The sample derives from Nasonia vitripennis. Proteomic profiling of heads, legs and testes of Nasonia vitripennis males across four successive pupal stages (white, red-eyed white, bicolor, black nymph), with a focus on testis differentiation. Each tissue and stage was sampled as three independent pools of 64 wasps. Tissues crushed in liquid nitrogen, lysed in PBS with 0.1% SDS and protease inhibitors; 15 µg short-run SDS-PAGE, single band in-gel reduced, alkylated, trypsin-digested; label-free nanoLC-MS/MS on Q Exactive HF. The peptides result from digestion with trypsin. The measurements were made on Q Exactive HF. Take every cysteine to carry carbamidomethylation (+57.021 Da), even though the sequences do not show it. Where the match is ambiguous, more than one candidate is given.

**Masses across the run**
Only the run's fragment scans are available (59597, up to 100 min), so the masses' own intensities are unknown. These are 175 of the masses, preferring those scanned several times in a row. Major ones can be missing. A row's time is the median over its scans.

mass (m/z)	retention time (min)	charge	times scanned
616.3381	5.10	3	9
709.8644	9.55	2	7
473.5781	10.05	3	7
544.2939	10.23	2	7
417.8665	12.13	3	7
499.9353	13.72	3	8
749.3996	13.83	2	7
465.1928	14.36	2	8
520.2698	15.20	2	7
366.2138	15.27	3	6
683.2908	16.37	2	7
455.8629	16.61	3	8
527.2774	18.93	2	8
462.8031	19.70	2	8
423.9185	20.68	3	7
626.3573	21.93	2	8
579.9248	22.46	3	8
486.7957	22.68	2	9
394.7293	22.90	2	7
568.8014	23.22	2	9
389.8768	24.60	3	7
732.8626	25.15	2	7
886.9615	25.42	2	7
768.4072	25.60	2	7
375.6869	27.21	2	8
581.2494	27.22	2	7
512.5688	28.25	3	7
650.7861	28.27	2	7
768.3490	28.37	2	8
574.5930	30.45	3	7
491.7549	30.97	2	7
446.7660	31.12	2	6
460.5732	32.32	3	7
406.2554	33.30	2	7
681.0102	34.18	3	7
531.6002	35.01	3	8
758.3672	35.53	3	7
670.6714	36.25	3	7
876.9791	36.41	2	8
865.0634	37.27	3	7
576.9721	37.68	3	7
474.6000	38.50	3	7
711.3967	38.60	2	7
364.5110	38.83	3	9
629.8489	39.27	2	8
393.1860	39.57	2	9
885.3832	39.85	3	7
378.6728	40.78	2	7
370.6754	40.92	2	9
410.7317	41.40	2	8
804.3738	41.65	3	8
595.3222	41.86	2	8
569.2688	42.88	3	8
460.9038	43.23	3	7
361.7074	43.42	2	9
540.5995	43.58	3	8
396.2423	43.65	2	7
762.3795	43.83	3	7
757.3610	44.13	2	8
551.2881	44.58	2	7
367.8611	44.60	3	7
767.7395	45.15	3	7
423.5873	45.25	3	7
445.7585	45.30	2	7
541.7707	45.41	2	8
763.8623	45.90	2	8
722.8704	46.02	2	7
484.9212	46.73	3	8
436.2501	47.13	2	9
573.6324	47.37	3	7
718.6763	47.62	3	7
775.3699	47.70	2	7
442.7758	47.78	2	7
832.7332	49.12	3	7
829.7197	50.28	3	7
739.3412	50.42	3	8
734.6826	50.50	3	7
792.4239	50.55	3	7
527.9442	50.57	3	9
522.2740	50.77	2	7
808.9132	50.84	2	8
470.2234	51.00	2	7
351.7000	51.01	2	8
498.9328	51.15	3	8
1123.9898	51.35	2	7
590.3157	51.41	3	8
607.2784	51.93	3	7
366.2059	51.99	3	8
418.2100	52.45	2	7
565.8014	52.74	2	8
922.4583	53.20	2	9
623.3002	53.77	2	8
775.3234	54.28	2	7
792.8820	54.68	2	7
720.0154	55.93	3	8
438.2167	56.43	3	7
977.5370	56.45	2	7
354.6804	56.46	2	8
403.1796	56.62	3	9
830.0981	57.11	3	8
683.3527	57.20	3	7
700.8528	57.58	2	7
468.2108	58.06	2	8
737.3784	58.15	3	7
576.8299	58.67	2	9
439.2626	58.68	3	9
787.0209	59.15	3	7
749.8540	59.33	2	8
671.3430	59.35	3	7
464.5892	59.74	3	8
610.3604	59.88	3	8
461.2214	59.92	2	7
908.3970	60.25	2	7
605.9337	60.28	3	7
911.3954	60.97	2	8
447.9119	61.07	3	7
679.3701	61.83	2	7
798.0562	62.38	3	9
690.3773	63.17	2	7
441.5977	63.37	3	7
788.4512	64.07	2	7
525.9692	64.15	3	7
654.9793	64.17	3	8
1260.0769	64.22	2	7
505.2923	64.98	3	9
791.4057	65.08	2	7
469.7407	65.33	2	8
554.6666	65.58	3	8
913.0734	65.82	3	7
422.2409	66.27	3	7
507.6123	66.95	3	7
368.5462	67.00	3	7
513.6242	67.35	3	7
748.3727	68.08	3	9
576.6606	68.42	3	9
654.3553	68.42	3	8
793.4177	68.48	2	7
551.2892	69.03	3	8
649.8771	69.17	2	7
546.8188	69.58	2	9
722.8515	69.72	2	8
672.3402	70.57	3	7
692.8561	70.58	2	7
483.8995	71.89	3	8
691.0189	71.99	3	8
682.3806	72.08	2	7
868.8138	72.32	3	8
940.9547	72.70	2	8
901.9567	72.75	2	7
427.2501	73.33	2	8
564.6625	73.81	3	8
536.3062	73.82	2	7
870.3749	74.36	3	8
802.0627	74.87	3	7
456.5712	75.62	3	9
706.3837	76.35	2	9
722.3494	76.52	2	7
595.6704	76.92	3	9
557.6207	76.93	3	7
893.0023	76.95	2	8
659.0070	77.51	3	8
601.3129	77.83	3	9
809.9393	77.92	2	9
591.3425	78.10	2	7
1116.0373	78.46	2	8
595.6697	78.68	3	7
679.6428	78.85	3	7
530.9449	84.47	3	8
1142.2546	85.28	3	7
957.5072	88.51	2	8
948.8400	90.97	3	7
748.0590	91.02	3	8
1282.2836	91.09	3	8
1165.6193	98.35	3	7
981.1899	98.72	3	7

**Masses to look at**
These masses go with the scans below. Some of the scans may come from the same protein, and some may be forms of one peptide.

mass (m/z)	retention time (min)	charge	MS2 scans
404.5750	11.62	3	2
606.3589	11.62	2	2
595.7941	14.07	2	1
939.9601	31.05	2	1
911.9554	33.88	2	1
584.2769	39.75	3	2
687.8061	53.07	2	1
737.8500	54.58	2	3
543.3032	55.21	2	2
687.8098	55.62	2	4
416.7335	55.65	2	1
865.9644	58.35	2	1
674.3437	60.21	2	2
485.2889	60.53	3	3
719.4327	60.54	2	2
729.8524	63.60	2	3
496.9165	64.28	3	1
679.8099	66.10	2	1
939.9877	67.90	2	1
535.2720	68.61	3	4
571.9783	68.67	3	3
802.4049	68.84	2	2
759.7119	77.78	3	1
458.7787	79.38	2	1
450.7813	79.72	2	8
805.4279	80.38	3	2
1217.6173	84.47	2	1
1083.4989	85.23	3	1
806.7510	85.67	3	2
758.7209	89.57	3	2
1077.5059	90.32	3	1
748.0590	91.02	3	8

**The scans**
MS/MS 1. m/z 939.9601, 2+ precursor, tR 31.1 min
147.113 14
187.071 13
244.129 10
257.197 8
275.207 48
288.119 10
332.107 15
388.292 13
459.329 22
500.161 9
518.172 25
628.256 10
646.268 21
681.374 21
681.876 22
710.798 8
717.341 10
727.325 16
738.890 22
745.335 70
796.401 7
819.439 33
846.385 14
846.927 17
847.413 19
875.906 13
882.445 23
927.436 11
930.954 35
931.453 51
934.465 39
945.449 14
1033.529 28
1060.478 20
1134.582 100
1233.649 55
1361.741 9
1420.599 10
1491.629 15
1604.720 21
Call: DATDDKVTVDCAEAIKK
Confidence in the match: 0.99
Alternatives: none
Protein: Isocitrate dehydrogenase [NADP] (A0A7M7GAJ9)
Peak assignments: 147.11 = y_1 | 187.07 = b_2 | 244.13 = internal-DK | 257.20 = y_2-H2O | 275.21 = y_2 | 288.12 = b_3 | 332.11 = internal-TDD | 388.29 = y_3 | 459.33 = y_4 | 500.16 = b_5-H2O | 518.17 = b_5 | 628.26 = b_6-H2O | 646.27 = b_6 | 681.37 = y_12(2+) | 681.88 = y_12(2+) iso1 | 710.80 = b_13(2+) | 717.34 = a_7 | 727.33 = b_7-H2O | 738.89 = y_13(2+) | 745.34 = b_7 | 796.40 = y_14(2+) | 819.44 = y_7 | 846.39 = b_8 | 846.93 = y_15(2+) | 882.45 = y_16(2+) | 927.44 = b_9-H2O | 930.95 = parent-H2O(2+) | 931.45 = parent-NH3(2+) | 934.47 = y_8 | 945.45 = b_9 | 1033.53 = y_9 | 1060.48 = b_10 | 1134.58 = y_10 | 1233.65 = y_11 | 1361.74 = y_12 | 1420.60 = b_13 | 1491.63 = b_14 | 1604.72 = b_15

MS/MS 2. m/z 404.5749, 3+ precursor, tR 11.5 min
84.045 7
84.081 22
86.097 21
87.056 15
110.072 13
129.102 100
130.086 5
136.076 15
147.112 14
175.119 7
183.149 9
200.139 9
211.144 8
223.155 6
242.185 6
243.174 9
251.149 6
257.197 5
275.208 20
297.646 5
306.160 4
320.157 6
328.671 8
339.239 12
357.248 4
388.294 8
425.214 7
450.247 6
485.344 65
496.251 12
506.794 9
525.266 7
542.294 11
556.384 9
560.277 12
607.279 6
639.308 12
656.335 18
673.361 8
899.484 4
Call: AKLDNNAPLKK
Confidence in the match: 0.99
Alternatives: none
Protein: Isocitrate dehydrogenase [NADP] (A0A7M7GAJ9)
Peak assignments: 84.08 = K-NH3 immonium | 86.10 = L/I immonium | 87.06 = N immonium | 129.10 = y_1-H2O | 130.09 = y_1-NH3 | 147.11 = y_1 | 183.15 = internal-PL-CO | 200.14 = b_2 | 211.14 = internal-PL | 242.19 = internal-KL | 243.17 = y_4(2+) | 257.20 = y_2-H2O | 275.21 = y_2 | 320.16 = b_6-NH3(2+) | 328.67 = b_6(2+) | 339.24 = internal-PLK | 388.29 = y_3 | 450.25 = y_8(2+) | 485.34 = y_4 | 506.79 = y_9(2+) | 525.27 = b_5-NH3 | 542.29 = b_5 | 556.38 = y_5 | 639.31 = b_6-NH3 | 656.34 = b_6 | 899.48 = y_8

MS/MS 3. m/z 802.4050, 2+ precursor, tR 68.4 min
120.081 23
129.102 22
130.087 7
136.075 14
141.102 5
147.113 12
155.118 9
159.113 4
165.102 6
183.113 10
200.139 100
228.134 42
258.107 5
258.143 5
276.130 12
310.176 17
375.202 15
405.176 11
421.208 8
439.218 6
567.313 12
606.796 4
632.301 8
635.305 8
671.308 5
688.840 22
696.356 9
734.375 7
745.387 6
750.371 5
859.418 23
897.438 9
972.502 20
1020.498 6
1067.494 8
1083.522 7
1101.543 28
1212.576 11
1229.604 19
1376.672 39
Call: NIFQEIYEKEYK
Confidence in the match: 0.99
Alternatives: none
Protein: Isocitrate dehydrogenase [NADP] (A0A7M7GAJ9)
Peak assignments: 120.08 = F immonium | 129.10 = y_1-H2O | 130.09 = y_1-NH3 | 136.08 = Y immonium | 147.11 = y_1 | 200.14 = a_2 | 228.13 = b_2 | 258.11 = internal-QE | 258.14 = internal-EK | 310.18 = y_2 | 375.20 = b_3 | 405.18 = internal-FQE | 421.21 = y_3-H2O | 439.22 = y_3 | 567.31 = y_4 | 606.80 = y_9-NH3(2+) | 632.30 = b_5 | 688.84 = y_10(2+) | 696.36 = y_5 | 745.39 = b_6 | 859.42 = y_6 | 972.50 = y_7 | 1101.54 = y_8 | 1212.58 = y_9-NH3 | 1229.60 = y_9 | 1376.67 = y_10

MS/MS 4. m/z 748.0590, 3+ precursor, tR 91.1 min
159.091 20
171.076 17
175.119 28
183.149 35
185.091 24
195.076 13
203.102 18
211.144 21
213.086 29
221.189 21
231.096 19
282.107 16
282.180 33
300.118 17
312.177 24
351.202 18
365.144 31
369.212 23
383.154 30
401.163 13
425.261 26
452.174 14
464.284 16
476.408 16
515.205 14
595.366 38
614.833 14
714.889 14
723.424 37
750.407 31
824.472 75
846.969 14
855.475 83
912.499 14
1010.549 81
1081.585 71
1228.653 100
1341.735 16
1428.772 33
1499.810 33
Call: ETSTNPIASIFAWTQGLLHR
Confidence in the match: 0.99
Alternatives: none
Protein: Isocitrate dehydrogenase [NADP] (A0A7M7GAJ9)
Peak assignments: 159.09 = W immonium | 175.12 = y_1 | 183.15 = internal-PI-CO | 203.10 = a_2 | 211.14 = internal-PI | 213.09 = b_2-H2O | 231.10 = b_2 | 282.18 = internal-PIA | 300.12 = b_3-H2O | 312.18 = y_2 | 369.21 = internal-PIAS | 401.16 = b_4-H2O | 425.26 = y_3 | 515.21 = b_5-H2O | 595.37 = y_5 | 614.83 = y_10(2+) | 714.89 = y_12(2+) | 723.42 = y_6 | 750.41 = y_13(2+) | 824.47 = y_7 | 846.97 = y_15-NH3(2+) | 855.48 = y_15(2+) | 912.50 = y_16(2+) | 1010.55 = y_8 | 1081.59 = y_9 | 1228.65 = y_10 | 1341.74 = y_11 | 1428.77 = y_12 | 1499.81 = y_13

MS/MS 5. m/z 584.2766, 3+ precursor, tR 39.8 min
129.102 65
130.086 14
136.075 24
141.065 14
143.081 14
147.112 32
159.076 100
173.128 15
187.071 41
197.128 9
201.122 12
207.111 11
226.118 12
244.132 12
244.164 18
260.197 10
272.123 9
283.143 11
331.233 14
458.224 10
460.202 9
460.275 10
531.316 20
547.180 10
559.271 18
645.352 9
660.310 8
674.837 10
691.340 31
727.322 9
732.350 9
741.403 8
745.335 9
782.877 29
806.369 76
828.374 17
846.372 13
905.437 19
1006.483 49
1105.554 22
Relative to scan 1, this peptide measures about 128.10 Da lighter. Shared peaks include scan 1's b_2, b_7 and y_1. Moved by the same mass: scan 1's y_3 to 260.20 (y_2 here), y_4 to 331.23 (y_3 here), y_7 to 691.34 (y_6 here), y_8 to 806.37 (y_7 here), y_9 to 905.44 (y_8 here).
Call: DATDDKVTVDCAEAIK
Confidence in the match: 0.99
Alternatives: none
Protein: Isocitrate dehydrogenase [NADP] (A0A7M7GAJ9)
Peak assignments: 129.10 = y_1-H2O | 130.09 = y_1-NH3 | 147.11 = y_1 | 159.08 = a_2 | 173.13 = internal-VT-CO | 187.07 = b_2 | 201.12 = internal-VT | 260.20 = y_2 | 272.12 = internal-AEA | 331.23 = y_3 | 458.22 = internal-DDKV | 460.20 = internal-TDDK | 460.28 = y_4 | 531.32 = y_5 | 674.84 = y_12(2+) | 691.34 = y_6 | 727.32 = b_7-H2O | 732.35 = y_13(2+) | 745.34 = b_7 | 782.88 = y_14(2+) | 806.37 = y_7 | 828.37 = b_8-H2O | 905.44 = y_8 | 1006.48 = y_9 | 1105.55 = y_10

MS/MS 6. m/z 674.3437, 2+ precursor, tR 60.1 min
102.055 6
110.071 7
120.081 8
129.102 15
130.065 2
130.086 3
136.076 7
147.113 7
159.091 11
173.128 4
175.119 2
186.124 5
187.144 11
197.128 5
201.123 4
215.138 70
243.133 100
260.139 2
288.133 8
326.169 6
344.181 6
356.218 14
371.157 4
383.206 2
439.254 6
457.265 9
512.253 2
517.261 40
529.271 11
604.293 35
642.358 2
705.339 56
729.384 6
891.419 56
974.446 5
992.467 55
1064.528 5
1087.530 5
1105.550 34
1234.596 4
Call: LELTWTSPSGEK
Confidence in the match: 0.99
Alternatives: none
Protein: Isocitrate dehydrogenase [NADP] (A0A7M7GAJ9)
Peak assignments: 102.06 = E immonium | 129.10 = y_1-H2O | 130.09 = y_1-NH3 | 147.11 = y_1 | 159.09 = W immonium | 215.14 = a_2 | 243.13 = b_2 | 260.14 = internal-TW-CO | 288.13 = internal-TW | 326.17 = internal-ELT-H2O | 344.18 = internal-ELT | 356.22 = b_3 | 371.16 = internal-PSGE | 439.25 = b_4-H2O | 457.27 = b_4 | 517.26 = y_5 | 604.29 = y_6 | 705.34 = y_7 | 891.42 = y_8 | 992.47 = y_9 | 1105.55 = y_10 | 1234.60 = y_11

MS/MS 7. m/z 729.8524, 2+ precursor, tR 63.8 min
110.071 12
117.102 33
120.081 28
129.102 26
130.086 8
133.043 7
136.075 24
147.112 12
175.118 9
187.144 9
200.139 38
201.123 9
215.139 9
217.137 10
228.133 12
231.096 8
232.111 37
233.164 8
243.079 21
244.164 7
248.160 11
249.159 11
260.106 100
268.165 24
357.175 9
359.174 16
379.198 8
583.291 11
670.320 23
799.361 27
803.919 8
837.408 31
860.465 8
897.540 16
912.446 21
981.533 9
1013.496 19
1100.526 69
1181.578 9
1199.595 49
Call: VCVSTIESGFMTK
Confidence in the match: 0.99
Alternatives: none
Protein: Isocitrate dehydrogenase [NADP] (A0A7M7GAJ9)
Peak assignments: 120.08 = F immonium | 129.10 = y_1-H2O | 130.09 = y_1-NH3 | 133.04 = C(cam) immonium | 147.11 = y_1 | 187.14 = internal-TI-CO | 215.14 = internal-TI | 232.11 = a_2 | 248.16 = y_2 | 260.11 = b_2 | 359.17 = b_3 | 379.20 = y_3 | 583.29 = y_5 | 670.32 = y_6 | 799.36 = y_7 | 912.45 = y_8 | 1013.50 = y_9 | 1100.53 = y_10 | 1181.58 = y_11-H2O | 1199.60 = y_11

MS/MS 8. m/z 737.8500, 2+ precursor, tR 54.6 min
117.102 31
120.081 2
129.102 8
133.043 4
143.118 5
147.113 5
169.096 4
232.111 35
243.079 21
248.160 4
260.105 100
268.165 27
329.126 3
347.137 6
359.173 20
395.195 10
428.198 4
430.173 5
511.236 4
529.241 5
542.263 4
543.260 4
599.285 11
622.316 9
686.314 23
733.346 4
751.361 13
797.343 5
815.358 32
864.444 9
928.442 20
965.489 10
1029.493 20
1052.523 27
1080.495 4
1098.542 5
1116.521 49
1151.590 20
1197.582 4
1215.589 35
Against scan 7, the neutral mass is about 16.00 Da heavier. Shared peaks include that scan's b_2, b_3, y_1 and y_2. Shifted by that mass: scan 7's y_3 to 395.20, y_5 to 599.29, y_6 to 686.31, y_7 to 815.36, y_8 to 928.44.
Call: VCVSTIESGFM(ox)TK
Confidence in the match: 0.99
Alternatives: none
Protein: Isocitrate dehydrogenase [NADP] (A0A7M7GAJ9)
Peak assignments: 120.08 = F immonium | 129.10 = y_1-H2O | 133.04 = C(cam) immonium | 147.11 = y_1 | 232.11 = a_2 | 248.16 = y_2 | 260.11 = b_2 | 329.13 = internal-CVS-H2O | 347.14 = internal-CVS | 359.17 = b_3 | 395.20 = y_3 | 428.20 = b_4-H2O | 529.24 = b_5-H2O | 542.26 = y_4 | 599.29 = y_5 | 622.32 = y_6-CH4SO | 686.31 = y_6 | 751.36 = y_7-CH4SO | 797.34 = y_7-H2O | 815.36 = y_7 | 864.44 = y_8-CH4SO | 928.44 = y_8 | 965.49 = y_9-CH4SO | 1029.49 = y_9 | 1052.52 = y_10-CH4SO | 1080.50 = b_10 | 1116.52 = y_10 | 1151.59 = y_11-CH4SO | 1197.58 = y_11-H2O | 1215.59 = y_11

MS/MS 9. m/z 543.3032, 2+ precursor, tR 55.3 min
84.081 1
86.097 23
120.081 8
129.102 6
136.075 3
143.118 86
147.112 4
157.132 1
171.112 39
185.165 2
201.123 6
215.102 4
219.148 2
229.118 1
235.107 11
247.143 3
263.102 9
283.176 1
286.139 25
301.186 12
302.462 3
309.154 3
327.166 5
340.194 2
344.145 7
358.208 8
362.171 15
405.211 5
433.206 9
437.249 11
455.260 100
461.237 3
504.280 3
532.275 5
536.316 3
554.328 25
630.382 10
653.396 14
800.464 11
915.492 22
Call: AVDFVVPGPGK
Confidence in the match: 0.99
Alternatives: none
Protein: Isocitrate dehydrogenase [NADP] (A0A7M7GAJ9)
Peak assignments: 84.08 = K-NH3 immonium | 120.08 = F immonium | 129.10 = y_1-H2O | 143.12 = a_2 | 147.11 = y_1 | 171.11 = b_2 | 215.10 = internal-VD | 219.15 = internal-FV-CO | 235.11 = internal-DF-CO | 247.14 = internal-FV | 263.10 = internal-DF | 283.18 = y_3-H2O | 286.14 = b_3 | 301.19 = y_3 | 309.15 = internal-PGPG | 340.19 = y_4-H2O | 358.21 = y_4 | 362.17 = internal-VDF | 405.21 = a_4 | 433.21 = b_4 | 455.26 = y_5 | 461.24 = internal-VDFV | 504.28 = a_5 | 532.28 = b_5 | 554.33 = y_6 | 653.40 = y_7 | 800.46 = y_8 | 915.49 = y_9

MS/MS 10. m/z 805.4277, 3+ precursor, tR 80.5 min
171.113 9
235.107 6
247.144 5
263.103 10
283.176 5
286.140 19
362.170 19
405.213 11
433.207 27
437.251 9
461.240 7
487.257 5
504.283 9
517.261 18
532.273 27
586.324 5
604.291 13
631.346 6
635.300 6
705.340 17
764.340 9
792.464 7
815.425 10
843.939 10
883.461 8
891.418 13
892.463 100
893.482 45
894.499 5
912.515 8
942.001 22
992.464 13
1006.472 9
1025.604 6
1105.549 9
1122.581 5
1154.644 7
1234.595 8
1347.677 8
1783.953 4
Against scan 6, this peptide measures about 1066.59 Da heavier. Shared peaks include scan 6's y_5, y_6, y_7, y_8, y_9, y_10 and y_11.
Call: AVDFVVPGPGKLELTWTSPSGEK
Confidence in the match: 0.99
Alternatives: none
Protein: Isocitrate dehydrogenase [NADP] (A0A7M7GAJ9)
Peak assignments: 171.11 = b_2 | 235.11 = internal-DF-CO | 247.14 = internal-FV | 263.10 = internal-DF | 283.18 = internal-PGK | 286.14 = b_3 | 362.17 = internal-VDF | 405.21 = a_4 | 433.21 = b_4 | 437.25 = internal-PGPGK | 461.24 = internal-VDFV | 504.28 = a_5 | 517.26 = y_5 | 532.27 = b_5 | 604.29 = y_6 | 631.35 = b_6 | 705.34 = y_7 | 815.43 = y_15(2+) | 843.94 = y_16(2+) | 883.46 = y_17-H2O(2+) | 891.42 = y_8 | 892.46 = y_17(2+) | 942.00 = y_18(2+) | 992.46 = y_9 | 1105.55 = y_10 | 1122.58 = y_21(2+) | 1234.60 = y_11 | 1347.68 = y_12

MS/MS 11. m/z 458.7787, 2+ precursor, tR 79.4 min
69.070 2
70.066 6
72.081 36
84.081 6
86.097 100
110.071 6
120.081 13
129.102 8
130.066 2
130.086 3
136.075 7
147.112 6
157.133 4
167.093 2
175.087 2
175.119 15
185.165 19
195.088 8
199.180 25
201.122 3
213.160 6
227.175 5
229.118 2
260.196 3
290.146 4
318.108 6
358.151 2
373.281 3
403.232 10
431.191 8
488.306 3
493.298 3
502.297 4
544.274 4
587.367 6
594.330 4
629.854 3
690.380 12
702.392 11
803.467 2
Call: IIW(ox)DLIK
Confidence in the match: 0.75
Alternatives: something else (0.25)
Protein: Isocitrate dehydrogenase [NADP] (A0A7M7GAJ9), if the peptide is right
Peak assignments: 84.08 = K-NH3 immonium | 86.10 = L/I immonium | 129.10 = y_1-H2O | 130.09 = y_1-NH3 | 147.11 = y_1 | 199.18 = a_2 | 201.12 = internal-DL-CO | 227.18 = b_2 | 229.12 = internal-DL | 260.20 = y_2 | 318.11 = internal-W(ox)D | 373.28 = y_3 | 431.19 = internal-IW(ox)D | 488.31 = y_4 | 544.27 = b_4 | 690.38 = y_5 | 803.47 = y_6

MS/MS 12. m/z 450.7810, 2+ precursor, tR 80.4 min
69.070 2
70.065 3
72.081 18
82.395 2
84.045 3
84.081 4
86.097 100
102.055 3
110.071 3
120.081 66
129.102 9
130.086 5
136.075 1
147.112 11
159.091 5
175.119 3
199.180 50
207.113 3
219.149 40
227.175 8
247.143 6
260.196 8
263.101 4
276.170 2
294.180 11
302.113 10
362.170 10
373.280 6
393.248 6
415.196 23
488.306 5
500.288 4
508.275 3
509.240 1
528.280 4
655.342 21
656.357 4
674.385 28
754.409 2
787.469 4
Call: IIWDLIK
Confidence in the match: 0.99
Alternatives: none
Protein: Isocitrate dehydrogenase [NADP] (A0A7M7GAJ9)
Peak assignments: 84.08 = K-NH3 immonium | 86.10 = L/I immonium | 129.10 = y_1-H2O | 130.09 = y_1-NH3 | 147.11 = y_1 | 159.09 = W immonium | 199.18 = a_2 | 227.18 = b_2 | 260.20 = y_2 | 302.11 = internal-WD | 373.28 = y_3 | 415.20 = internal-IWD | 488.31 = y_4 | 500.29 = a_4 | 528.28 = b_4 | 674.39 = y_5 | 787.47 = y_6

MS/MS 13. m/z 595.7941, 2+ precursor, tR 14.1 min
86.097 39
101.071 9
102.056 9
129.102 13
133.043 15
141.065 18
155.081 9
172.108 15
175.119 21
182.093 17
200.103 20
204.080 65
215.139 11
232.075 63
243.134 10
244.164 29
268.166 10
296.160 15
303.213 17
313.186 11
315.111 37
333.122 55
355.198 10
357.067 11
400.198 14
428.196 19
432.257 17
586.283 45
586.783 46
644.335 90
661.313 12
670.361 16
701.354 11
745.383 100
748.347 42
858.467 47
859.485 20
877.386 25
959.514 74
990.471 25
Call: CATITPDEKR
Confidence in the match: 0.99
Alternatives: none
Protein: Isocitrate dehydrogenase [NADP] (A0A7M7GAJ9)
Peak assignments: 86.10 = L/I immonium | 102.06 = E immonium | 133.04 = a_1 | 175.12 = y_1 | 204.08 = a_2 | 215.14 = internal-TI | 232.08 = b_2 | 303.21 = y_2 | 315.11 = b_3-H2O | 333.12 = b_3 | 428.20 = b_4-H2O | 432.26 = y_3 | 586.78 = parent-H2O(2+) | 644.34 = y_5 | 745.38 = y_6 | 858.47 = y_7 | 959.51 = y_8

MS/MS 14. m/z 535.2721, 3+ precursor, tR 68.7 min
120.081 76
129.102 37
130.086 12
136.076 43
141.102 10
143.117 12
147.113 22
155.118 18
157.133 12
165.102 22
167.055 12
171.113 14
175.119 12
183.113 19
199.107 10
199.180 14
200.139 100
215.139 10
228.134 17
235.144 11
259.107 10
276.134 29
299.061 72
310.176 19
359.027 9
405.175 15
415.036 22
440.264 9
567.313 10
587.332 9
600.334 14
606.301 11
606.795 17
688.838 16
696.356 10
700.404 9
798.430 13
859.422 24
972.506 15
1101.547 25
The same neutral mass as scan 3, in a different charge state and at about the same time. Shared peaks include that scan's y_1, y_2, y_4, y_5, y_6, y_7, y_8 and y_10(2+).
Call: NIFQEIYEKEYK
Confidence in the match: 0.99
Alternatives: none
Protein: Isocitrate dehydrogenase [NADP] (A0A7M7GAJ9)
Peak assignments: 120.08 = F immonium | 129.10 = y_1-H2O | 130.09 = y_1-NH3 | 136.08 = Y immonium | 147.11 = y_1 | 200.14 = a_2 | 228.13 = b_2 | 276.13 = internal-FQ | 310.18 = y_2 | 405.18 = internal-FQE | 567.31 = y_4 | 606.30 = y_9-H2O(2+) | 606.80 = y_9-NH3(2+) | 688.84 = y_10(2+) | 696.36 = y_5 | 859.42 = y_6 | 972.51 = y_7 | 1101.55 = y_8

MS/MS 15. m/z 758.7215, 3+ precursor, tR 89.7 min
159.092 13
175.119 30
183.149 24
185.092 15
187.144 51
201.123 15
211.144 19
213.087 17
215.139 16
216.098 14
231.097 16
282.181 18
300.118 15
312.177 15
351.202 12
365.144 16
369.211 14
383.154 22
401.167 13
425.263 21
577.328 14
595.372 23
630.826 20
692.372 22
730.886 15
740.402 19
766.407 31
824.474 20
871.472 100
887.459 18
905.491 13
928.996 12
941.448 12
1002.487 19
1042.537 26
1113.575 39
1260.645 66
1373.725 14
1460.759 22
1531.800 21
Against scan 4, this peptide measures about 31.99 Da heavier. Shared peaks include that scan's b_2, y_1, y_2, y_3, y_5 and y_7. Shifted by that mass, divided by the ion's charge: scan 4's y_8 to 1042.54, y_9 to 1113.58, y_10 to 1260.65, y_10(2+) to 630.83, y_11 to 1373.73.
Call: ETSTNPIASIFAW(diox)TQGLLHR
Confidence in the match: 0.90
Alternatives: none
Protein: Isocitrate dehydrogenase [NADP] (A0A7M7GAJ9)
Peak assignments: 159.09 = W immonium | 175.12 = y_1 | 183.15 = internal-PI-CO | 201.12 = internal-SI | 211.14 = internal-PI | 213.09 = b_2-H2O | 216.10 = internal-TN | 231.10 = b_2 | 282.18 = internal-PIA | 300.12 = b_3-H2O | 312.18 = y_2 | 369.21 = internal-PIAS | 401.17 = b_4-H2O | 425.26 = y_3 | 595.37 = y_5 | 630.83 = y_10(2+) | 730.89 = y_12(2+) | 766.41 = y_13(2+) | 824.47 = y_7 | 871.47 = y_15(2+) | 1042.54 = y_8 | 1113.58 = y_9 | 1260.65 = y_10 | 1373.73 = y_11 | 1460.76 = y_12 | 1531.80 = y_13

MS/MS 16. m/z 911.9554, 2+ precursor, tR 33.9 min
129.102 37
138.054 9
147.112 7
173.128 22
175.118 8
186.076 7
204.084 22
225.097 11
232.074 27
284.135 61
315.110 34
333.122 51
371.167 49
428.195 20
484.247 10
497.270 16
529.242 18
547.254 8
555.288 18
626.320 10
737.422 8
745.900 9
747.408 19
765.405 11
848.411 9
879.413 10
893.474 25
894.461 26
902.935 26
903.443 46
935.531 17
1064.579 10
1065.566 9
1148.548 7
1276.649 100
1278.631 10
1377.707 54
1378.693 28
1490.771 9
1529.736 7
Compared with scan 13, the neutral mass is about 632.32 Da heavier. Shared peaks include that scan's b_2 and b_3. Moved by the same mass: scan 13's y_2 to 935.53 (y_7 here), y_3 to 1064.58 (y_8 here), y_5 to 1276.65 (y_10 here), y_6 to 1377.71 (y_11 here), y_7 to 1490.77 (y_12 here).
Call: CATITPDEKRVEEFK
Confidence in the match: 0.99
Alternatives: none
Protein: Isocitrate dehydrogenase [NADP] (A0A7M7GAJ9)
Peak assignments: 129.10 = y_1-H2O | 147.11 = y_1 | 204.08 = a_2 | 232.07 = b_2 | 315.11 = b_3-H2O | 333.12 = b_3 | 428.20 = b_4-H2O | 529.24 = b_5-H2O | 547.25 = b_5 | 745.90 = y_12(2+) | 902.94 = parent-H2O(2+) | 903.44 = parent-NH3(2+) | 935.53 = y_7 | 1064.58 = y_8 | 1276.65 = y_10 | 1377.71 = y_11 | 1490.77 = y_12 | 1529.74 = b_13

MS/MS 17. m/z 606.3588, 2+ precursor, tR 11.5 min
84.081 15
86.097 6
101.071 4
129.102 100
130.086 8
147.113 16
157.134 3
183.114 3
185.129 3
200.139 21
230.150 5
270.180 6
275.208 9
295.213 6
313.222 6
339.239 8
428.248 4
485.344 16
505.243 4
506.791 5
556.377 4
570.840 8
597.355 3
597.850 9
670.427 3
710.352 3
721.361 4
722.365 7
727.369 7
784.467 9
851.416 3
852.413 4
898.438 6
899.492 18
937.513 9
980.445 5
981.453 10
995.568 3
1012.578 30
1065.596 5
Same neutral mass as scan 2, in a different charge state and at about the same time. Shared peaks include scan 2's b_2, y_1, y_2, y_4, y_5, y_8 and y_9(2+).
Call: AKLDNNAPLKK
Confidence in the match: 0.99
Alternatives: none
Protein: Isocitrate dehydrogenase [NADP] (A0A7M7GAJ9)
Peak assignments: 84.08 = K-NH3 immonium | 86.10 = L/I immonium | 129.10 = y_1-H2O | 130.09 = y_1-NH3 | 147.11 = y_1 | 183.11 = b_2-NH3 | 200.14 = b_2 | 270.18 = y_5-NH3(2+) | 275.21 = y_2 | 295.21 = b_3-H2O | 313.22 = b_3 | 339.24 = internal-PLK | 428.25 = b_4 | 485.34 = y_4 | 506.79 = y_9(2+) | 556.38 = y_5 | 570.84 = y_10(2+) | 597.36 = parent-H2O(2+) | 597.85 = parent-NH3(2+) | 670.43 = y_6 | 710.35 = b_7-NH3 | 727.37 = b_7 | 784.47 = y_7 | 899.49 = y_8 | 937.51 = b_9 | 1012.58 = y_9 | 1065.60 = b_10

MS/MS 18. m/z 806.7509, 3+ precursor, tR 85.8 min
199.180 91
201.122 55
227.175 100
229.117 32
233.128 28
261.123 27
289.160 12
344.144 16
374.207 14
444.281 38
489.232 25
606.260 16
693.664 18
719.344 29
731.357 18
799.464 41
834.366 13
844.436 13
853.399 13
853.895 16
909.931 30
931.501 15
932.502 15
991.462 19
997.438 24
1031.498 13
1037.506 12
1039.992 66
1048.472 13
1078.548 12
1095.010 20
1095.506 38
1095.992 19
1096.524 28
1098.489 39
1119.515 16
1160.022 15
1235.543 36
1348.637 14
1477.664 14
Call: LILPYLDIELHTYDLGMENR
Confidence in the match: 0.99
Alternatives: none
Protein: Isocitrate dehydrogenase [NADP] (A0A7M7GAJ9)
Peak assignments: 199.18 = a_2 | 201.12 = internal-LD-CO | 227.18 = b_2 | 229.12 = internal-LD | 233.13 = internal-PY-CO | 261.12 = internal-PY | 289.16 = y_2 | 374.21 = internal-LPY | 489.23 = internal-PYLD | 606.26 = y_5 | 693.66 = y_17(3+) | 719.34 = y_6 | 731.36 = y_18(3+) | 834.37 = y_7 | 853.40 = y_14(2+) | 853.90 = y_14(2+) iso1 | 909.93 = y_15(2+) | 991.46 = y_16(2+) | 997.44 = y_8 | 1039.99 = y_17(2+) | 1096.52 = y_18(2+) | 1098.49 = y_9 | 1235.54 = y_10 | 1348.64 = y_11 | 1477.66 = y_12

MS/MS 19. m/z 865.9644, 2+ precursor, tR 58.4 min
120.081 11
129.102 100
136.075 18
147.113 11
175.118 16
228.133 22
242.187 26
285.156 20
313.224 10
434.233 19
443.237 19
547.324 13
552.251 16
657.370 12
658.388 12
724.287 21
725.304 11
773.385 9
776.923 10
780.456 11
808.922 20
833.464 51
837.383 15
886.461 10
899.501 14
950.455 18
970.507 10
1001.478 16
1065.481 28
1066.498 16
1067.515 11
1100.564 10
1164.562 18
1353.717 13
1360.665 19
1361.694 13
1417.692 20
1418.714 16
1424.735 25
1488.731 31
Call: IKAGPVVDILGDEM(ox)TR as its M+1 isotope
Confidence in the match: 0.99
Alternatives: none
Protein: Isocitrate dehydrogenase [NADP] (A0A7M7GAJ9)
Peak assignments: 175.12 = y_1 | 242.19 = b_2 | 313.22 = b_3 | 552.25 = y_4 | 724.29 = y_6 | 776.92 = y_15-CH4SO(2+) | 780.46 = b_8 | 808.92 = y_15(2+) | 833.46 = parent-CH4SO(2+) | 837.38 = y_7 | 886.46 = y_8-CH4SO | 950.46 = y_8 | 1065.48 = y_9 | 1164.56 = y_10 | 1360.67 = y_12 | 1417.69 = y_13 | 1424.74 = y_14-CH4SO | 1488.73 = y_14

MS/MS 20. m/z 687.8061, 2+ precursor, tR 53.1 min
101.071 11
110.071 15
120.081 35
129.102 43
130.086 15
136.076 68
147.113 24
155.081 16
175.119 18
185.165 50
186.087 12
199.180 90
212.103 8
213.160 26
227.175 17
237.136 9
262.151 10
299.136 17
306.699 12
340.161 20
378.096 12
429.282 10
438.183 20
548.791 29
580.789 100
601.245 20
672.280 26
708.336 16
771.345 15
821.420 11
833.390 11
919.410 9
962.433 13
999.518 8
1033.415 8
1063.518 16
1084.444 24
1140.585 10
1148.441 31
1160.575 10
Call: LIDDM(ox)VAYCMK
Confidence in the match: 0.99
Alternatives: none
Protein: Isocitrate dehydrogenase [NADP] (A0A7M7GAJ9)
Peak assignments: 129.10 = y_1-H2O | 130.09 = y_1-NH3 | 136.08 = Y immonium | 147.11 = y_1 | 199.18 = a_2 | 227.18 = b_2 | 378.10 = internal-DDM(ox) | 438.18 = y_3 | 601.25 = y_4 | 672.28 = y_5 | 771.35 = y_6 | 1033.42 = y_8 | 1084.44 = y_9-CH4SO | 1148.44 = y_9
Probable co-eluting peptide: LVPGGGAIEM(ox)AVSR [z=2] - 175.12 = y_1 | 213.16 = b_2 | 262.15 = y_2 | 708.34 = y_6 | 821.42 = y_7 | 1063.52 = y_11 | 1160.58 = y_12

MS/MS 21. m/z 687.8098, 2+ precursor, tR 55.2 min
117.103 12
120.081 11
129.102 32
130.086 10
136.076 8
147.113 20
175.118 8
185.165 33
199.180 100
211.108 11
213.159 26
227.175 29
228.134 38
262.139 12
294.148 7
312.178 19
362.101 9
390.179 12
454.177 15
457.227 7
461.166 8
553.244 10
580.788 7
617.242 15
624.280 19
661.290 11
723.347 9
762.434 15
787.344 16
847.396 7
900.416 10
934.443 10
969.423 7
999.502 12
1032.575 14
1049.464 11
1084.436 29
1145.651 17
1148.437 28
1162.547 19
The same precursor as scan 20, but 2 min later. A modification may sit on another residue here, which would move the fragments between the two sites. The peaks in common include that scan's b_2, y_1 and y_9.
Call: LIDDMVAYCM(ox)K
Confidence in the match: 0.99
Alternatives: none
Protein: Isocitrate dehydrogenase [NADP] (A0A7M7GAJ9)
Peak assignments: 129.10 = y_1-H2O | 130.09 = y_1-NH3 | 136.08 = Y immonium | 147.11 = y_1 | 199.18 = a_2 | 227.18 = b_2 | 294.15 = y_2 | 362.10 = internal-DDM | 390.18 = y_3-CH4SO | 454.18 = y_3 | 457.23 = b_4 | 461.17 = internal-DDMV | 553.24 = y_4-CH4SO | 617.24 = y_4 | 624.28 = y_5-CH4SO | 723.35 = y_6-CH4SO | 787.34 = y_6 | 1084.44 = y_9-CH4SO | 1148.44 = y_9

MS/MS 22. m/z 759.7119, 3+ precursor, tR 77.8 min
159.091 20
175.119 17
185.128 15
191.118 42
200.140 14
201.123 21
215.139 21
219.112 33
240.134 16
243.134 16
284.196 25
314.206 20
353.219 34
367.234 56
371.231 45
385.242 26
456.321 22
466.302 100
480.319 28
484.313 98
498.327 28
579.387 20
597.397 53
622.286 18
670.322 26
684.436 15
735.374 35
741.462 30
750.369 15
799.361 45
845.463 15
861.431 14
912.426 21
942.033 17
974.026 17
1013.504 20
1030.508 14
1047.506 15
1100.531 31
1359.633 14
Against scan 7, the neutral mass is about 818.42 Da heavier. Shared peaks include that scan's y_6, y_7, y_9 and y_10.
Call: FAETLEKVCVSTIESGFMTK
Confidence in the match: 0.90
Alternatives: none
Protein: Isocitrate dehydrogenase [NADP] (A0A7M7GAJ9)
Peak assignments: 191.12 = a_2 | 219.11 = b_2 | 670.32 = y_6 | 799.36 = y_7 | 1013.50 = y_9 | 1100.53 = y_10 | 1359.63 = y_12

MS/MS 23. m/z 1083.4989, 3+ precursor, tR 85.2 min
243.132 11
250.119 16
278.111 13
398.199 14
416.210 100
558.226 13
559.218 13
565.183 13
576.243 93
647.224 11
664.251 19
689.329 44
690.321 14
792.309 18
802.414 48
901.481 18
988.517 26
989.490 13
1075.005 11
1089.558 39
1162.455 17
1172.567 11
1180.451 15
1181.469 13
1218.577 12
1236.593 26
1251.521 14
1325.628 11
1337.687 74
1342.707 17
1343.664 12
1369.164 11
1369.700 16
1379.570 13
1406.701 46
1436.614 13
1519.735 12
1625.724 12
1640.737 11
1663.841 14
Call: NYDGDVQSDSVAQGFGSLGLM(ox)TSVLLCPDGK as its M+2 isotope
Confidence in the match: 0.90
Alternatives: NYDGDVQSDSVAQ(deam)GFGSLGLM(ox)TSVLLCPDGK as its M+1 isotope (0.10)
The extra dalton could be deamidation or an isotope peak.
Protein: Isocitrate dehydrogenase [NADP] (A0A7M7GAJ9)
Peak assignments (top candidate): 250.12 = a_2 | 278.11 = b_2 | 398.20 = y_4-H2O | 416.21 = y_4 | 558.23 = y_5-H2O | 559.22 = y_5-NH3 | 565.18 = b_5 | 576.24 = y_5 | 647.22 = b_6-NH3 | 664.25 = b_6 | 689.33 = y_6 | 792.31 = b_7 | 802.41 = y_7 | 901.48 = y_8 | 988.52 = y_9 | 989.49 = y_19-H2O(2+) | 1089.56 = y_10 | 1162.46 = b_11-H2O | 1218.58 = y_11-H2O | 1236.59 = y_11 | 1251.52 = b_12 | 1342.71 = y_13-CH4SO | 1379.57 = b_13 | 1406.70 = y_13 | 1436.61 = b_14 | 1663.84 = y_16

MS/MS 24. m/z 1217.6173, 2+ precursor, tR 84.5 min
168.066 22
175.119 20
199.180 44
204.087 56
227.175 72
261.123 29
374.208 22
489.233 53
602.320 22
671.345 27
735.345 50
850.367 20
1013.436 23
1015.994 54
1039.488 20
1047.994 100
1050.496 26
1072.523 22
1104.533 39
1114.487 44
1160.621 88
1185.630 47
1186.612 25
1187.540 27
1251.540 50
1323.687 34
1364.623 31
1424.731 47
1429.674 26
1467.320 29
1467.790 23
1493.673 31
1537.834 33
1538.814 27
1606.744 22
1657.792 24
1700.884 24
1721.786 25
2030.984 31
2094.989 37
Against scan 18, this peptide measures about 15.99 Da heavier. The peaks in common include scan 18's b_2. Moved by the same mass: scan 18's y_6 to 735.35, y_7 to 850.37, y_8 to 1013.44, y_9 to 1114.49, y_10 to 1251.54.
Call: LILPYLDIELHTYDLGM(ox)ENR
Confidence in the match: 0.99
Alternatives: none
Protein: Isocitrate dehydrogenase [NADP] (A0A7M7GAJ9)
Peak assignments: 175.12 = y_1 | 199.18 = a_2 | 227.18 = b_2 | 261.12 = internal-PY | 374.21 = internal-LPY | 489.23 = internal-PYLD | 602.32 = internal-PYLDI | 671.35 = y_6-CH4SO | 735.35 = y_6 | 850.37 = y_7 | 1013.44 = y_8 | 1015.99 = y_17-CH4SO(2+) | 1039.49 = y_17-NH3(2+) | 1047.99 = y_17(2+) | 1104.53 = y_18(2+) | 1114.49 = y_9 | 1187.54 = y_10-CH4SO | 1251.54 = y_10 | 1364.62 = y_11 | 1429.67 = y_12-CH4SO | 1493.67 = y_12 | 1606.74 = y_13 | 1721.79 = y_14 | 2030.98 = y_17-CH4SO | 2094.99 = y_17

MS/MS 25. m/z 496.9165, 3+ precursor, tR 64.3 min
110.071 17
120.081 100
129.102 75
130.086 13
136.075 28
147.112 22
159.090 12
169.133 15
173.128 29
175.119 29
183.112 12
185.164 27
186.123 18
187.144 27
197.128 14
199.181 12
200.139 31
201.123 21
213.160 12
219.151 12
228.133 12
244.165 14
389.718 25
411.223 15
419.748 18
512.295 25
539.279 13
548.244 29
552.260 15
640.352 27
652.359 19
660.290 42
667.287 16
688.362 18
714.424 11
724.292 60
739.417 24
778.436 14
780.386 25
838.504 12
Call: AGPVVDILGDEM(ox)TR
Confidence in the match: 0.90
Alternatives: none
Protein: Isocitrate dehydrogenase [NADP] (A0A7M7GAJ9)
Peak assignments: 175.12 = y_1 | 539.28 = b_6 | 652.36 = b_7 | 660.29 = y_6-CH4SO | 724.29 = y_6

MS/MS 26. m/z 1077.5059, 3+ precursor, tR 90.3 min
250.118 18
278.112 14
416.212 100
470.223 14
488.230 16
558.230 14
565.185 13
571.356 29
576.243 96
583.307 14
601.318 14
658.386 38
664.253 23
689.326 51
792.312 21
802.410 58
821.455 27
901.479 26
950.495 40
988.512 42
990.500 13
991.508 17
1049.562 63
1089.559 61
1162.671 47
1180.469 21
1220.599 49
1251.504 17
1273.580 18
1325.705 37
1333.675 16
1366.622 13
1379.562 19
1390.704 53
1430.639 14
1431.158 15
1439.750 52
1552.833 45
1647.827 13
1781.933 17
Call: NYDGDVQSDSVAQGFGSLGLMTSVLLCPDGK
Confidence in the match: 0.99
Alternatives: none
Protein: Isocitrate dehydrogenase [NADP] (A0A7M7GAJ9)
Peak assignments: 250.12 = a_2 | 278.11 = b_2 | 416.21 = y_4 | 558.23 = y_5-H2O | 565.19 = b_5 | 576.24 = y_5 | 664.25 = b_6 | 689.33 = y_6 | 792.31 = b_7 | 802.41 = y_7 | 901.48 = y_8 | 988.51 = y_9 | 990.50 = y_19(2+) | 1089.56 = y_10 | 1180.47 = b_11 | 1220.60 = y_11 | 1251.50 = b_12 | 1333.68 = y_12 | 1379.56 = b_13 | 1390.70 = y_13 | 1647.83 = y_16
Probable co-eluting peptide: TASIDILNYIVEYSPSVIR [z=2] - 488.23 = b_5 | 571.36 = y_5 | 601.32 = b_6 | 658.39 = y_6 | 950.50 = y_8 | 991.51 = b_9 | 1049.56 = y_9 | 1325.71 = y_11 | 1439.75 = y_12 | 1552.83 = y_13

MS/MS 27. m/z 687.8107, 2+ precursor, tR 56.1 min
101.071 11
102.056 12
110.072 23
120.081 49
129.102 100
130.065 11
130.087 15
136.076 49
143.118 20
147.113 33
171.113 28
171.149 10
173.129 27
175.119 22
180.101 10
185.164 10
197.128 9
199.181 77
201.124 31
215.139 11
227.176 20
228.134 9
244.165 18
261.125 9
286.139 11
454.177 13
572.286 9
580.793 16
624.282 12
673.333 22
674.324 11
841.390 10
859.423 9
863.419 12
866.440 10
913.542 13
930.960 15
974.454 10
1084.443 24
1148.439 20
Same precursor as scan 21. Shared peaks include scan 21's b_2, y_1, y_3 and y_9.
Call: LIDDMVAYCM(ox)K
Confidence in the match: 0.75
Alternatives: LIDDM(ox)VAYCMK (0.15)
The fragments leave the site open.
Protein: Isocitrate dehydrogenase [NADP] (A0A7M7GAJ9)
Peak assignments (top candidate): 129.10 = y_1-H2O | 130.09 = y_1-NH3 | 136.08 = Y immonium | 147.11 = y_1 | 199.18 = a_2 | 227.18 = b_2 | 454.18 = y_3 | 624.28 = y_5-CH4SO | 1084.44 = y_9-CH4SO | 1148.44 = y_9

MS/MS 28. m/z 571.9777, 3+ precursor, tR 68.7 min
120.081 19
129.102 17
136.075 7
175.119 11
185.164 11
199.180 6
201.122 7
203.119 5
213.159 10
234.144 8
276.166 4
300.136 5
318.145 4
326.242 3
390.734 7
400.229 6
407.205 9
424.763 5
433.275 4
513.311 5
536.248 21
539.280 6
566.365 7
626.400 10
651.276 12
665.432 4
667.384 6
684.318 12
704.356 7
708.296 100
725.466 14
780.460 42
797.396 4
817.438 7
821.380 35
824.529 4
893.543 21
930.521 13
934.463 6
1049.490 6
Call: IKAGPVVDILGDEMTR
Confidence in the match: 0.99
Alternatives: none
Protein: Isocitrate dehydrogenase [NADP] (A0A7M7GAJ9)
Peak assignments: 175.12 = y_1 | 276.17 = y_2 | 390.73 = b_8(2+) | 407.21 = y_3 | 536.25 = y_4 | 566.37 = b_6 | 651.28 = y_5 | 665.43 = b_7 | 708.30 = y_6 | 780.46 = b_8 | 821.38 = y_7 | 893.54 = b_9 | 934.46 = y_8 | 1049.49 = y_9

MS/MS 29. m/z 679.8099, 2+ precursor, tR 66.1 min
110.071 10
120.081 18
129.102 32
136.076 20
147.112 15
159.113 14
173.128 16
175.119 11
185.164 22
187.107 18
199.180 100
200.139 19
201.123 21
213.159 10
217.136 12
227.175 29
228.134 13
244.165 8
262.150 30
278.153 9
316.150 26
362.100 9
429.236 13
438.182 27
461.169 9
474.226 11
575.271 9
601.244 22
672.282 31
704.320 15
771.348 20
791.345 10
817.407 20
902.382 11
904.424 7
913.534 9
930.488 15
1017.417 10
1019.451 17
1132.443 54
Relative to scan 20, this peptide measures about 15.99 Da lighter. Shared peaks include that scan's b_2, y_1, y_3, y_4, y_5 and y_6. Moved by the same mass: scan 20's y_8 to 1017.42, y_9 to 1132.44.
Call: LIDDMVAYCMK
Confidence in the match: 0.99
Alternatives: none
Protein: Isocitrate dehydrogenase [NADP] (A0A7M7GAJ9)
Peak assignments: 129.10 = y_1-H2O | 136.08 = Y immonium | 147.11 = y_1 | 199.18 = a_2 | 227.18 = b_2 | 278.15 = y_2 | 362.10 = internal-DDM | 438.18 = y_3 | 461.17 = internal-DDMV | 601.24 = y_4 | 672.28 = y_5 | 771.35 = y_6 | 902.38 = y_7 | 1017.42 = y_8 | 1132.44 = y_9

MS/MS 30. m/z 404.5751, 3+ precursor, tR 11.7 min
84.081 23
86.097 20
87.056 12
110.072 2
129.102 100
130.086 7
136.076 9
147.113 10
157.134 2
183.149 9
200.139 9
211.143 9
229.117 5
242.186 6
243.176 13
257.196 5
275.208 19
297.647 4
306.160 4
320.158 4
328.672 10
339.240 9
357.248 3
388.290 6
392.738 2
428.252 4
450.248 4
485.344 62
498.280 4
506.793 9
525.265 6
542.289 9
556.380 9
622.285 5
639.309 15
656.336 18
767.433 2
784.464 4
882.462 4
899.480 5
Same neutral mass as scan 17, at another charge and at about the same time. The peaks in common include scan 17's b_2, b_4, y_1, y_2, y_4, y_5, y_7 and y_9(2+).
Call: AKLDNNAPLKK
Confidence in the match: 0.99
Alternatives: none
Protein: Isocitrate dehydrogenase [NADP] (A0A7M7GAJ9)
Peak assignments: 84.08 = K-NH3 immonium | 86.10 = L/I immonium | 87.06 = N immonium | 129.10 = y_1-H2O | 130.09 = y_1-NH3 | 147.11 = y_1 | 183.15 = internal-PL-CO | 200.14 = b_2 | 211.14 = internal-PL | 229.12 = internal-LD | 242.19 = internal-KL | 243.18 = y_4(2+) | 257.20 = y_2-H2O | 275.21 = y_2 | 320.16 = b_6-NH3(2+) | 328.67 = b_6(2+) | 339.24 = internal-PLK | 388.29 = y_3 | 392.74 = y_7(2+) | 428.25 = b_4 | 450.25 = y_8(2+) | 485.34 = y_4 | 498.28 = y_9-NH3(2+) | 506.79 = y_9(2+) | 525.27 = b_5-NH3 | 542.29 = b_5 | 556.38 = y_5 | 639.31 = b_6-NH3 | 656.34 = b_6 | 767.43 = y_7-NH3 | 784.46 = y_7 | 882.46 = y_8-NH3

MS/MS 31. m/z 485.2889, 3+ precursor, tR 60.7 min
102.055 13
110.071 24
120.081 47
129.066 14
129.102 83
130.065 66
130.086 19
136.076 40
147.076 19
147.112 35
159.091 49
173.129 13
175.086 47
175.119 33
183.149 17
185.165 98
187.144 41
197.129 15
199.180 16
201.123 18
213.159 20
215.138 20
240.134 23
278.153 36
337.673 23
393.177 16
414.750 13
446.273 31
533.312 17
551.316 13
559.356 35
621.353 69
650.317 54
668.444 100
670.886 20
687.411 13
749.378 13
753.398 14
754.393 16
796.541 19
Call: LVGGW(ox)EKPIIIGR
Confidence in the match: 0.35
Alternatives: something else (0.65)
Protein: Isocitrate dehydrogenase [NADP] (A0A7M7GAJ9), if the peptide is right
Peak assignments: 102.06 = E immonium | 159.09 = W immonium | 175.12 = y_1 | 185.17 = a_2 | 213.16 = b_2 | 621.35 = y_11(2+) | 668.44 = y_6 | 670.89 = y_12(2+) | 796.54 = y_7

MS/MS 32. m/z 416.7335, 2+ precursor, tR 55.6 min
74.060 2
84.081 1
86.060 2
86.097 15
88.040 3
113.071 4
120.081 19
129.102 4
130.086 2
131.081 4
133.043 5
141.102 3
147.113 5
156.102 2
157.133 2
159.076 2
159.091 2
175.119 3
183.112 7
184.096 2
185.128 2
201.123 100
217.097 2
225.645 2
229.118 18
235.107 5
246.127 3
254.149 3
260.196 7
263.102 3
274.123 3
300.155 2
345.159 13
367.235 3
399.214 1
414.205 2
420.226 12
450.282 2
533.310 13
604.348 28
Call: DLALCIK
Confidence in the match: 0.99
Alternatives: none
Protein: Isocitrate dehydrogenase [NADP] (A0A7M7GAJ9)
Peak assignments: 84.08 = K-NH3 immonium | 86.10 = L/I immonium | 88.04 = a_1 | 129.10 = y_1-H2O | 130.09 = y_1-NH3 | 133.04 = C(cam) immonium | 147.11 = y_1 | 157.13 = internal-LA-CO | 185.13 = internal-LA | 201.12 = a_2 | 229.12 = b_2 | 246.13 = internal-LC-CO | 260.20 = y_2 | 274.12 = internal-LC | 300.16 = b_3 | 345.16 = internal-ALC | 420.23 = y_3 | 533.31 = y_4 | 604.35 = y_5

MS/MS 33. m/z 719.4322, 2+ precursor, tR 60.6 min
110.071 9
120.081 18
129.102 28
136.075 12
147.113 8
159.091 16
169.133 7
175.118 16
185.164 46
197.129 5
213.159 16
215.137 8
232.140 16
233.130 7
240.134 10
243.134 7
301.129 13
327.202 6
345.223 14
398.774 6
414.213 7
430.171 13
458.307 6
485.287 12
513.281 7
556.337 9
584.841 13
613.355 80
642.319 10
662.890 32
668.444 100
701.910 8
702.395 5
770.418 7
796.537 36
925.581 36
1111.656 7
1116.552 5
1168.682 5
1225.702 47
Call: LVGGWEKPIIIGR
Confidence in the match: 0.99
Alternatives: none
Protein: Isocitrate dehydrogenase [NADP] (A0A7M7GAJ9)
Peak assignments: 159.09 = W immonium | 175.12 = y_1 | 185.16 = a_2 | 213.16 = b_2 | 232.14 = y_2 | 301.13 = internal-GGW | 327.20 = b_4 | 345.22 = y_3 | 398.77 = y_7(2+) | 430.17 = internal-GGWE | 458.31 = y_4 | 485.29 = a_5 | 513.28 = b_5 | 556.34 = y_9(2+) | 584.84 = y_10(2+) | 613.36 = y_11(2+) | 642.32 = b_6 | 662.89 = y_12(2+) | 668.44 = y_6 | 770.42 = b_7 | 796.54 = y_7 | 925.58 = y_8 | 1111.66 = y_9 | 1168.68 = y_10 | 1225.70 = y_11

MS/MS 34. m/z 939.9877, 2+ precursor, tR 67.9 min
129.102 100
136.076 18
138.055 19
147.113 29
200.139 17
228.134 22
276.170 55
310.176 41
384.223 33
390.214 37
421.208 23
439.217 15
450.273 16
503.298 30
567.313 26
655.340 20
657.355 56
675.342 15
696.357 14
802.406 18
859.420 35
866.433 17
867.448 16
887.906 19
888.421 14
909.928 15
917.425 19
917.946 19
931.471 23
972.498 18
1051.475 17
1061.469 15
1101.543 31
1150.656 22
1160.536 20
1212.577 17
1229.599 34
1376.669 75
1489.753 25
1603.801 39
Relative to scan 3, this peptide measures about 275.17 Da heavier. Recurring here: scan 3's y_3, y_4, y_5, y_6, y_7, y_8, y_9 and y_10. Moved by the same mass: that scan's b_2 to 503.30 (b_4 here).
Call: FKNIFQEIYEKEYK
Confidence in the match: 0.99
Alternatives: none
Protein: Isocitrate dehydrogenase [NADP] (A0A7M7GAJ9)
Peak assignments: 129.10 = y_1-H2O | 136.08 = Y immonium | 147.11 = y_1 | 200.14 = internal-NI-CO | 228.13 = internal-NI | 276.17 = b_2 | 310.18 = y_2 | 390.21 = b_3 | 421.21 = y_3-H2O | 439.22 = y_3 | 503.30 = b_4 | 567.31 = y_4 | 696.36 = y_5 | 802.41 = y_12(2+) | 859.42 = y_6 | 931.47 = parent-NH3(2+) | 972.50 = y_7 | 1101.54 = y_8 | 1212.58 = y_9-NH3 | 1229.60 = y_9 | 1376.67 = y_10 | 1489.75 = y_11 | 1603.80 = y_12

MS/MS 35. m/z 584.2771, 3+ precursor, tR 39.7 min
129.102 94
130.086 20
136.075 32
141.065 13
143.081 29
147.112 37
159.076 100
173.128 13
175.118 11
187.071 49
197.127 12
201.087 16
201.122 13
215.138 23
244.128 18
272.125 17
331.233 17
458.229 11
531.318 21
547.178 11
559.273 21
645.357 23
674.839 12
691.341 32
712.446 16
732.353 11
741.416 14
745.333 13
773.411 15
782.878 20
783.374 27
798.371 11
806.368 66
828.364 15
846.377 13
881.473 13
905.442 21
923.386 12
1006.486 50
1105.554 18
The same precursor as scan 5 and at about the same time. Recurring here: scan 5's y_6, y_7, y_8, y_9, y_10, y_12(2+), y_13(2+) and y_14(2+).
Call: DATDDKVTVDCAEAIK
Confidence in the match: 0.99
Alternatives: none
Protein: Isocitrate dehydrogenase [NADP] (A0A7M7GAJ9)
Peak assignments: 129.10 = y_1-H2O | 130.09 = y_1-NH3 | 147.11 = y_1 | 159.08 = a_2 | 173.13 = internal-VT-CO | 187.07 = b_2 | 201.09 = internal-AE | 201.12 = internal-VT | 244.13 = internal-DK | 272.13 = internal-AEA | 331.23 = y_3 | 531.32 = y_5 | 674.84 = y_12(2+) | 691.34 = y_6 | 732.35 = y_13(2+) | 745.33 = b_7 | 782.88 = y_14(2+) | 783.37 = y_14(2+) iso1 | 806.37 = y_7 | 828.36 = b_8-H2O | 846.38 = b_8 | 905.44 = y_8 | 1006.49 = y_9 | 1105.55 = y_10

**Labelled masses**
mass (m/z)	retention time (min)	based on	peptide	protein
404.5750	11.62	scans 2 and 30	AKLDNNAPLKK	Isocitrate dehydrogenase [NADP] (A0A7M7GAJ9)
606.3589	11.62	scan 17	AKLDNNAPLKK	Isocitrate dehydrogenase [NADP] (A0A7M7GAJ9)
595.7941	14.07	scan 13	CATITPDEKR	Isocitrate dehydrogenase [NADP] (A0A7M7GAJ9)
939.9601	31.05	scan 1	DATDDKVTVDCAEAIKK	Isocitrate dehydrogenase [NADP] (A0A7M7GAJ9)
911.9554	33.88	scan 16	CATITPDEKRVEEFK	Isocitrate dehydrogenase [NADP] (A0A7M7GAJ9)
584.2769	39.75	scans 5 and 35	DATDDKVTVDCAEAIK	Isocitrate dehydrogenase [NADP] (A0A7M7GAJ9)
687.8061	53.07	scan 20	LIDDM(ox)VAYCMK	Isocitrate dehydrogenase [NADP] (A0A7M7GAJ9)
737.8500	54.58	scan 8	VCVSTIESGFM(ox)TK	Isocitrate dehydrogenase [NADP] (A0A7M7GAJ9)
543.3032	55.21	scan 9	AVDFVVPGPGK	Isocitrate dehydrogenase [NADP] (A0A7M7GAJ9)
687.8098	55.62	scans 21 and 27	LIDDMVAYCM(ox)K	Isocitrate dehydrogenase [NADP] (A0A7M7GAJ9)
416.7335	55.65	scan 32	DLALCIK	Isocitrate dehydrogenase [NADP] (A0A7M7GAJ9)
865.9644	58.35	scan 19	IKAGPVVDILGDEM(ox)TR as its M+1 isotope	Isocitrate dehydrogenase [NADP] (A0A7M7GAJ9)
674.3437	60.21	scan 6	LELTWTSPSGEK	Isocitrate dehydrogenase [NADP] (A0A7M7GAJ9)
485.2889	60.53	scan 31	LVGGW(ox)EKPIIIGR (only a guess)	Isocitrate dehydrogenase [NADP] (A0A7M7GAJ9), if the peptide is right
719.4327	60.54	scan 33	LVGGWEKPIIIGR	Isocitrate dehydrogenase [NADP] (A0A7M7GAJ9)
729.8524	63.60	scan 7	VCVSTIESGFMTK	Isocitrate dehydrogenase [NADP] (A0A7M7GAJ9)
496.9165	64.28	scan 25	AGPVVDILGDEM(ox)TR	Isocitrate dehydrogenase [NADP] (A0A7M7GAJ9)
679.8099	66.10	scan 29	LIDDMVAYCMK	Isocitrate dehydrogenase [NADP] (A0A7M7GAJ9)
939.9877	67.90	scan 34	FKNIFQEIYEKEYK	Isocitrate dehydrogenase [NADP] (A0A7M7GAJ9)
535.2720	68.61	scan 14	NIFQEIYEKEYK	Isocitrate dehydrogenase [NADP] (A0A7M7GAJ9)
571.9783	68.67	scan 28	IKAGPVVDILGDEMTR	Isocitrate dehydrogenase [NADP] (A0A7M7GAJ9)
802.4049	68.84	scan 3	NIFQEIYEKEYK	Isocitrate dehydrogenase [NADP] (A0A7M7GAJ9)
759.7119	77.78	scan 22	FAETLEKVCVSTIESGFMTK	Isocitrate dehydrogenase [NADP] (A0A7M7GAJ9)
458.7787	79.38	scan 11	IIW(ox)DLIK (uncertain)	Isocitrate dehydrogenase [NADP] (A0A7M7GAJ9), if the peptide is right
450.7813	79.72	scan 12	IIWDLIK	Isocitrate dehydrogenase [NADP] (A0A7M7GAJ9)
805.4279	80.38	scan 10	AVDFVVPGPGKLELTWTSPSGEK	Isocitrate dehydrogenase [NADP] (A0A7M7GAJ9)
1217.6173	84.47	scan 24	LILPYLDIELHTYDLGM(ox)ENR	Isocitrate dehydrogenase [NADP] (A0A7M7GAJ9)
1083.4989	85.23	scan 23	NYDGDVQSDSVAQGFGSLGLM(ox)TSVLLCPDGK as its M+2 isotope	Isocitrate dehydrogenase [NADP] (A0A7M7GAJ9)
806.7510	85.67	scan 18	LILPYLDIELHTYDLGMENR	Isocitrate dehydrogenase [NADP] (A0A7M7GAJ9)
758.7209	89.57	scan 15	ETSTNPIASIFAW(diox)TQGLLHR	Isocitrate dehydrogenase [NADP] (A0A7M7GAJ9)
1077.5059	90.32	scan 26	NYDGDVQSDSVAQGFGSLGLMTSVLLCPDGK	Isocitrate dehydrogenase [NADP] (A0A7M7GAJ9)
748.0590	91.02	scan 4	ETSTNPIASIFAWTQGLLHR	Isocitrate dehydrogenase [NADP] (A0A7M7GAJ9)

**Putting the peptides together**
- Scans 1, 2, 3, 4, 5, 6, 7, 8, 9, 10, 12, 13, 14, 15, 16, 17, 18, 19, 20, 21, 22, 23, 24, 25, 26, 27, 28, 29, 30, 32, 33, 34 and 35: 21 peptides of Isocitrate dehydrogenase [NADP] (A0A7M7GAJ9). These scans cover residues 75-97, 100-136, 143-157, 190-202, 211-233, 291-304, 318-328, 339-369 and 392-449 of its 479 residues. Scans 11 and 31 may belong here too.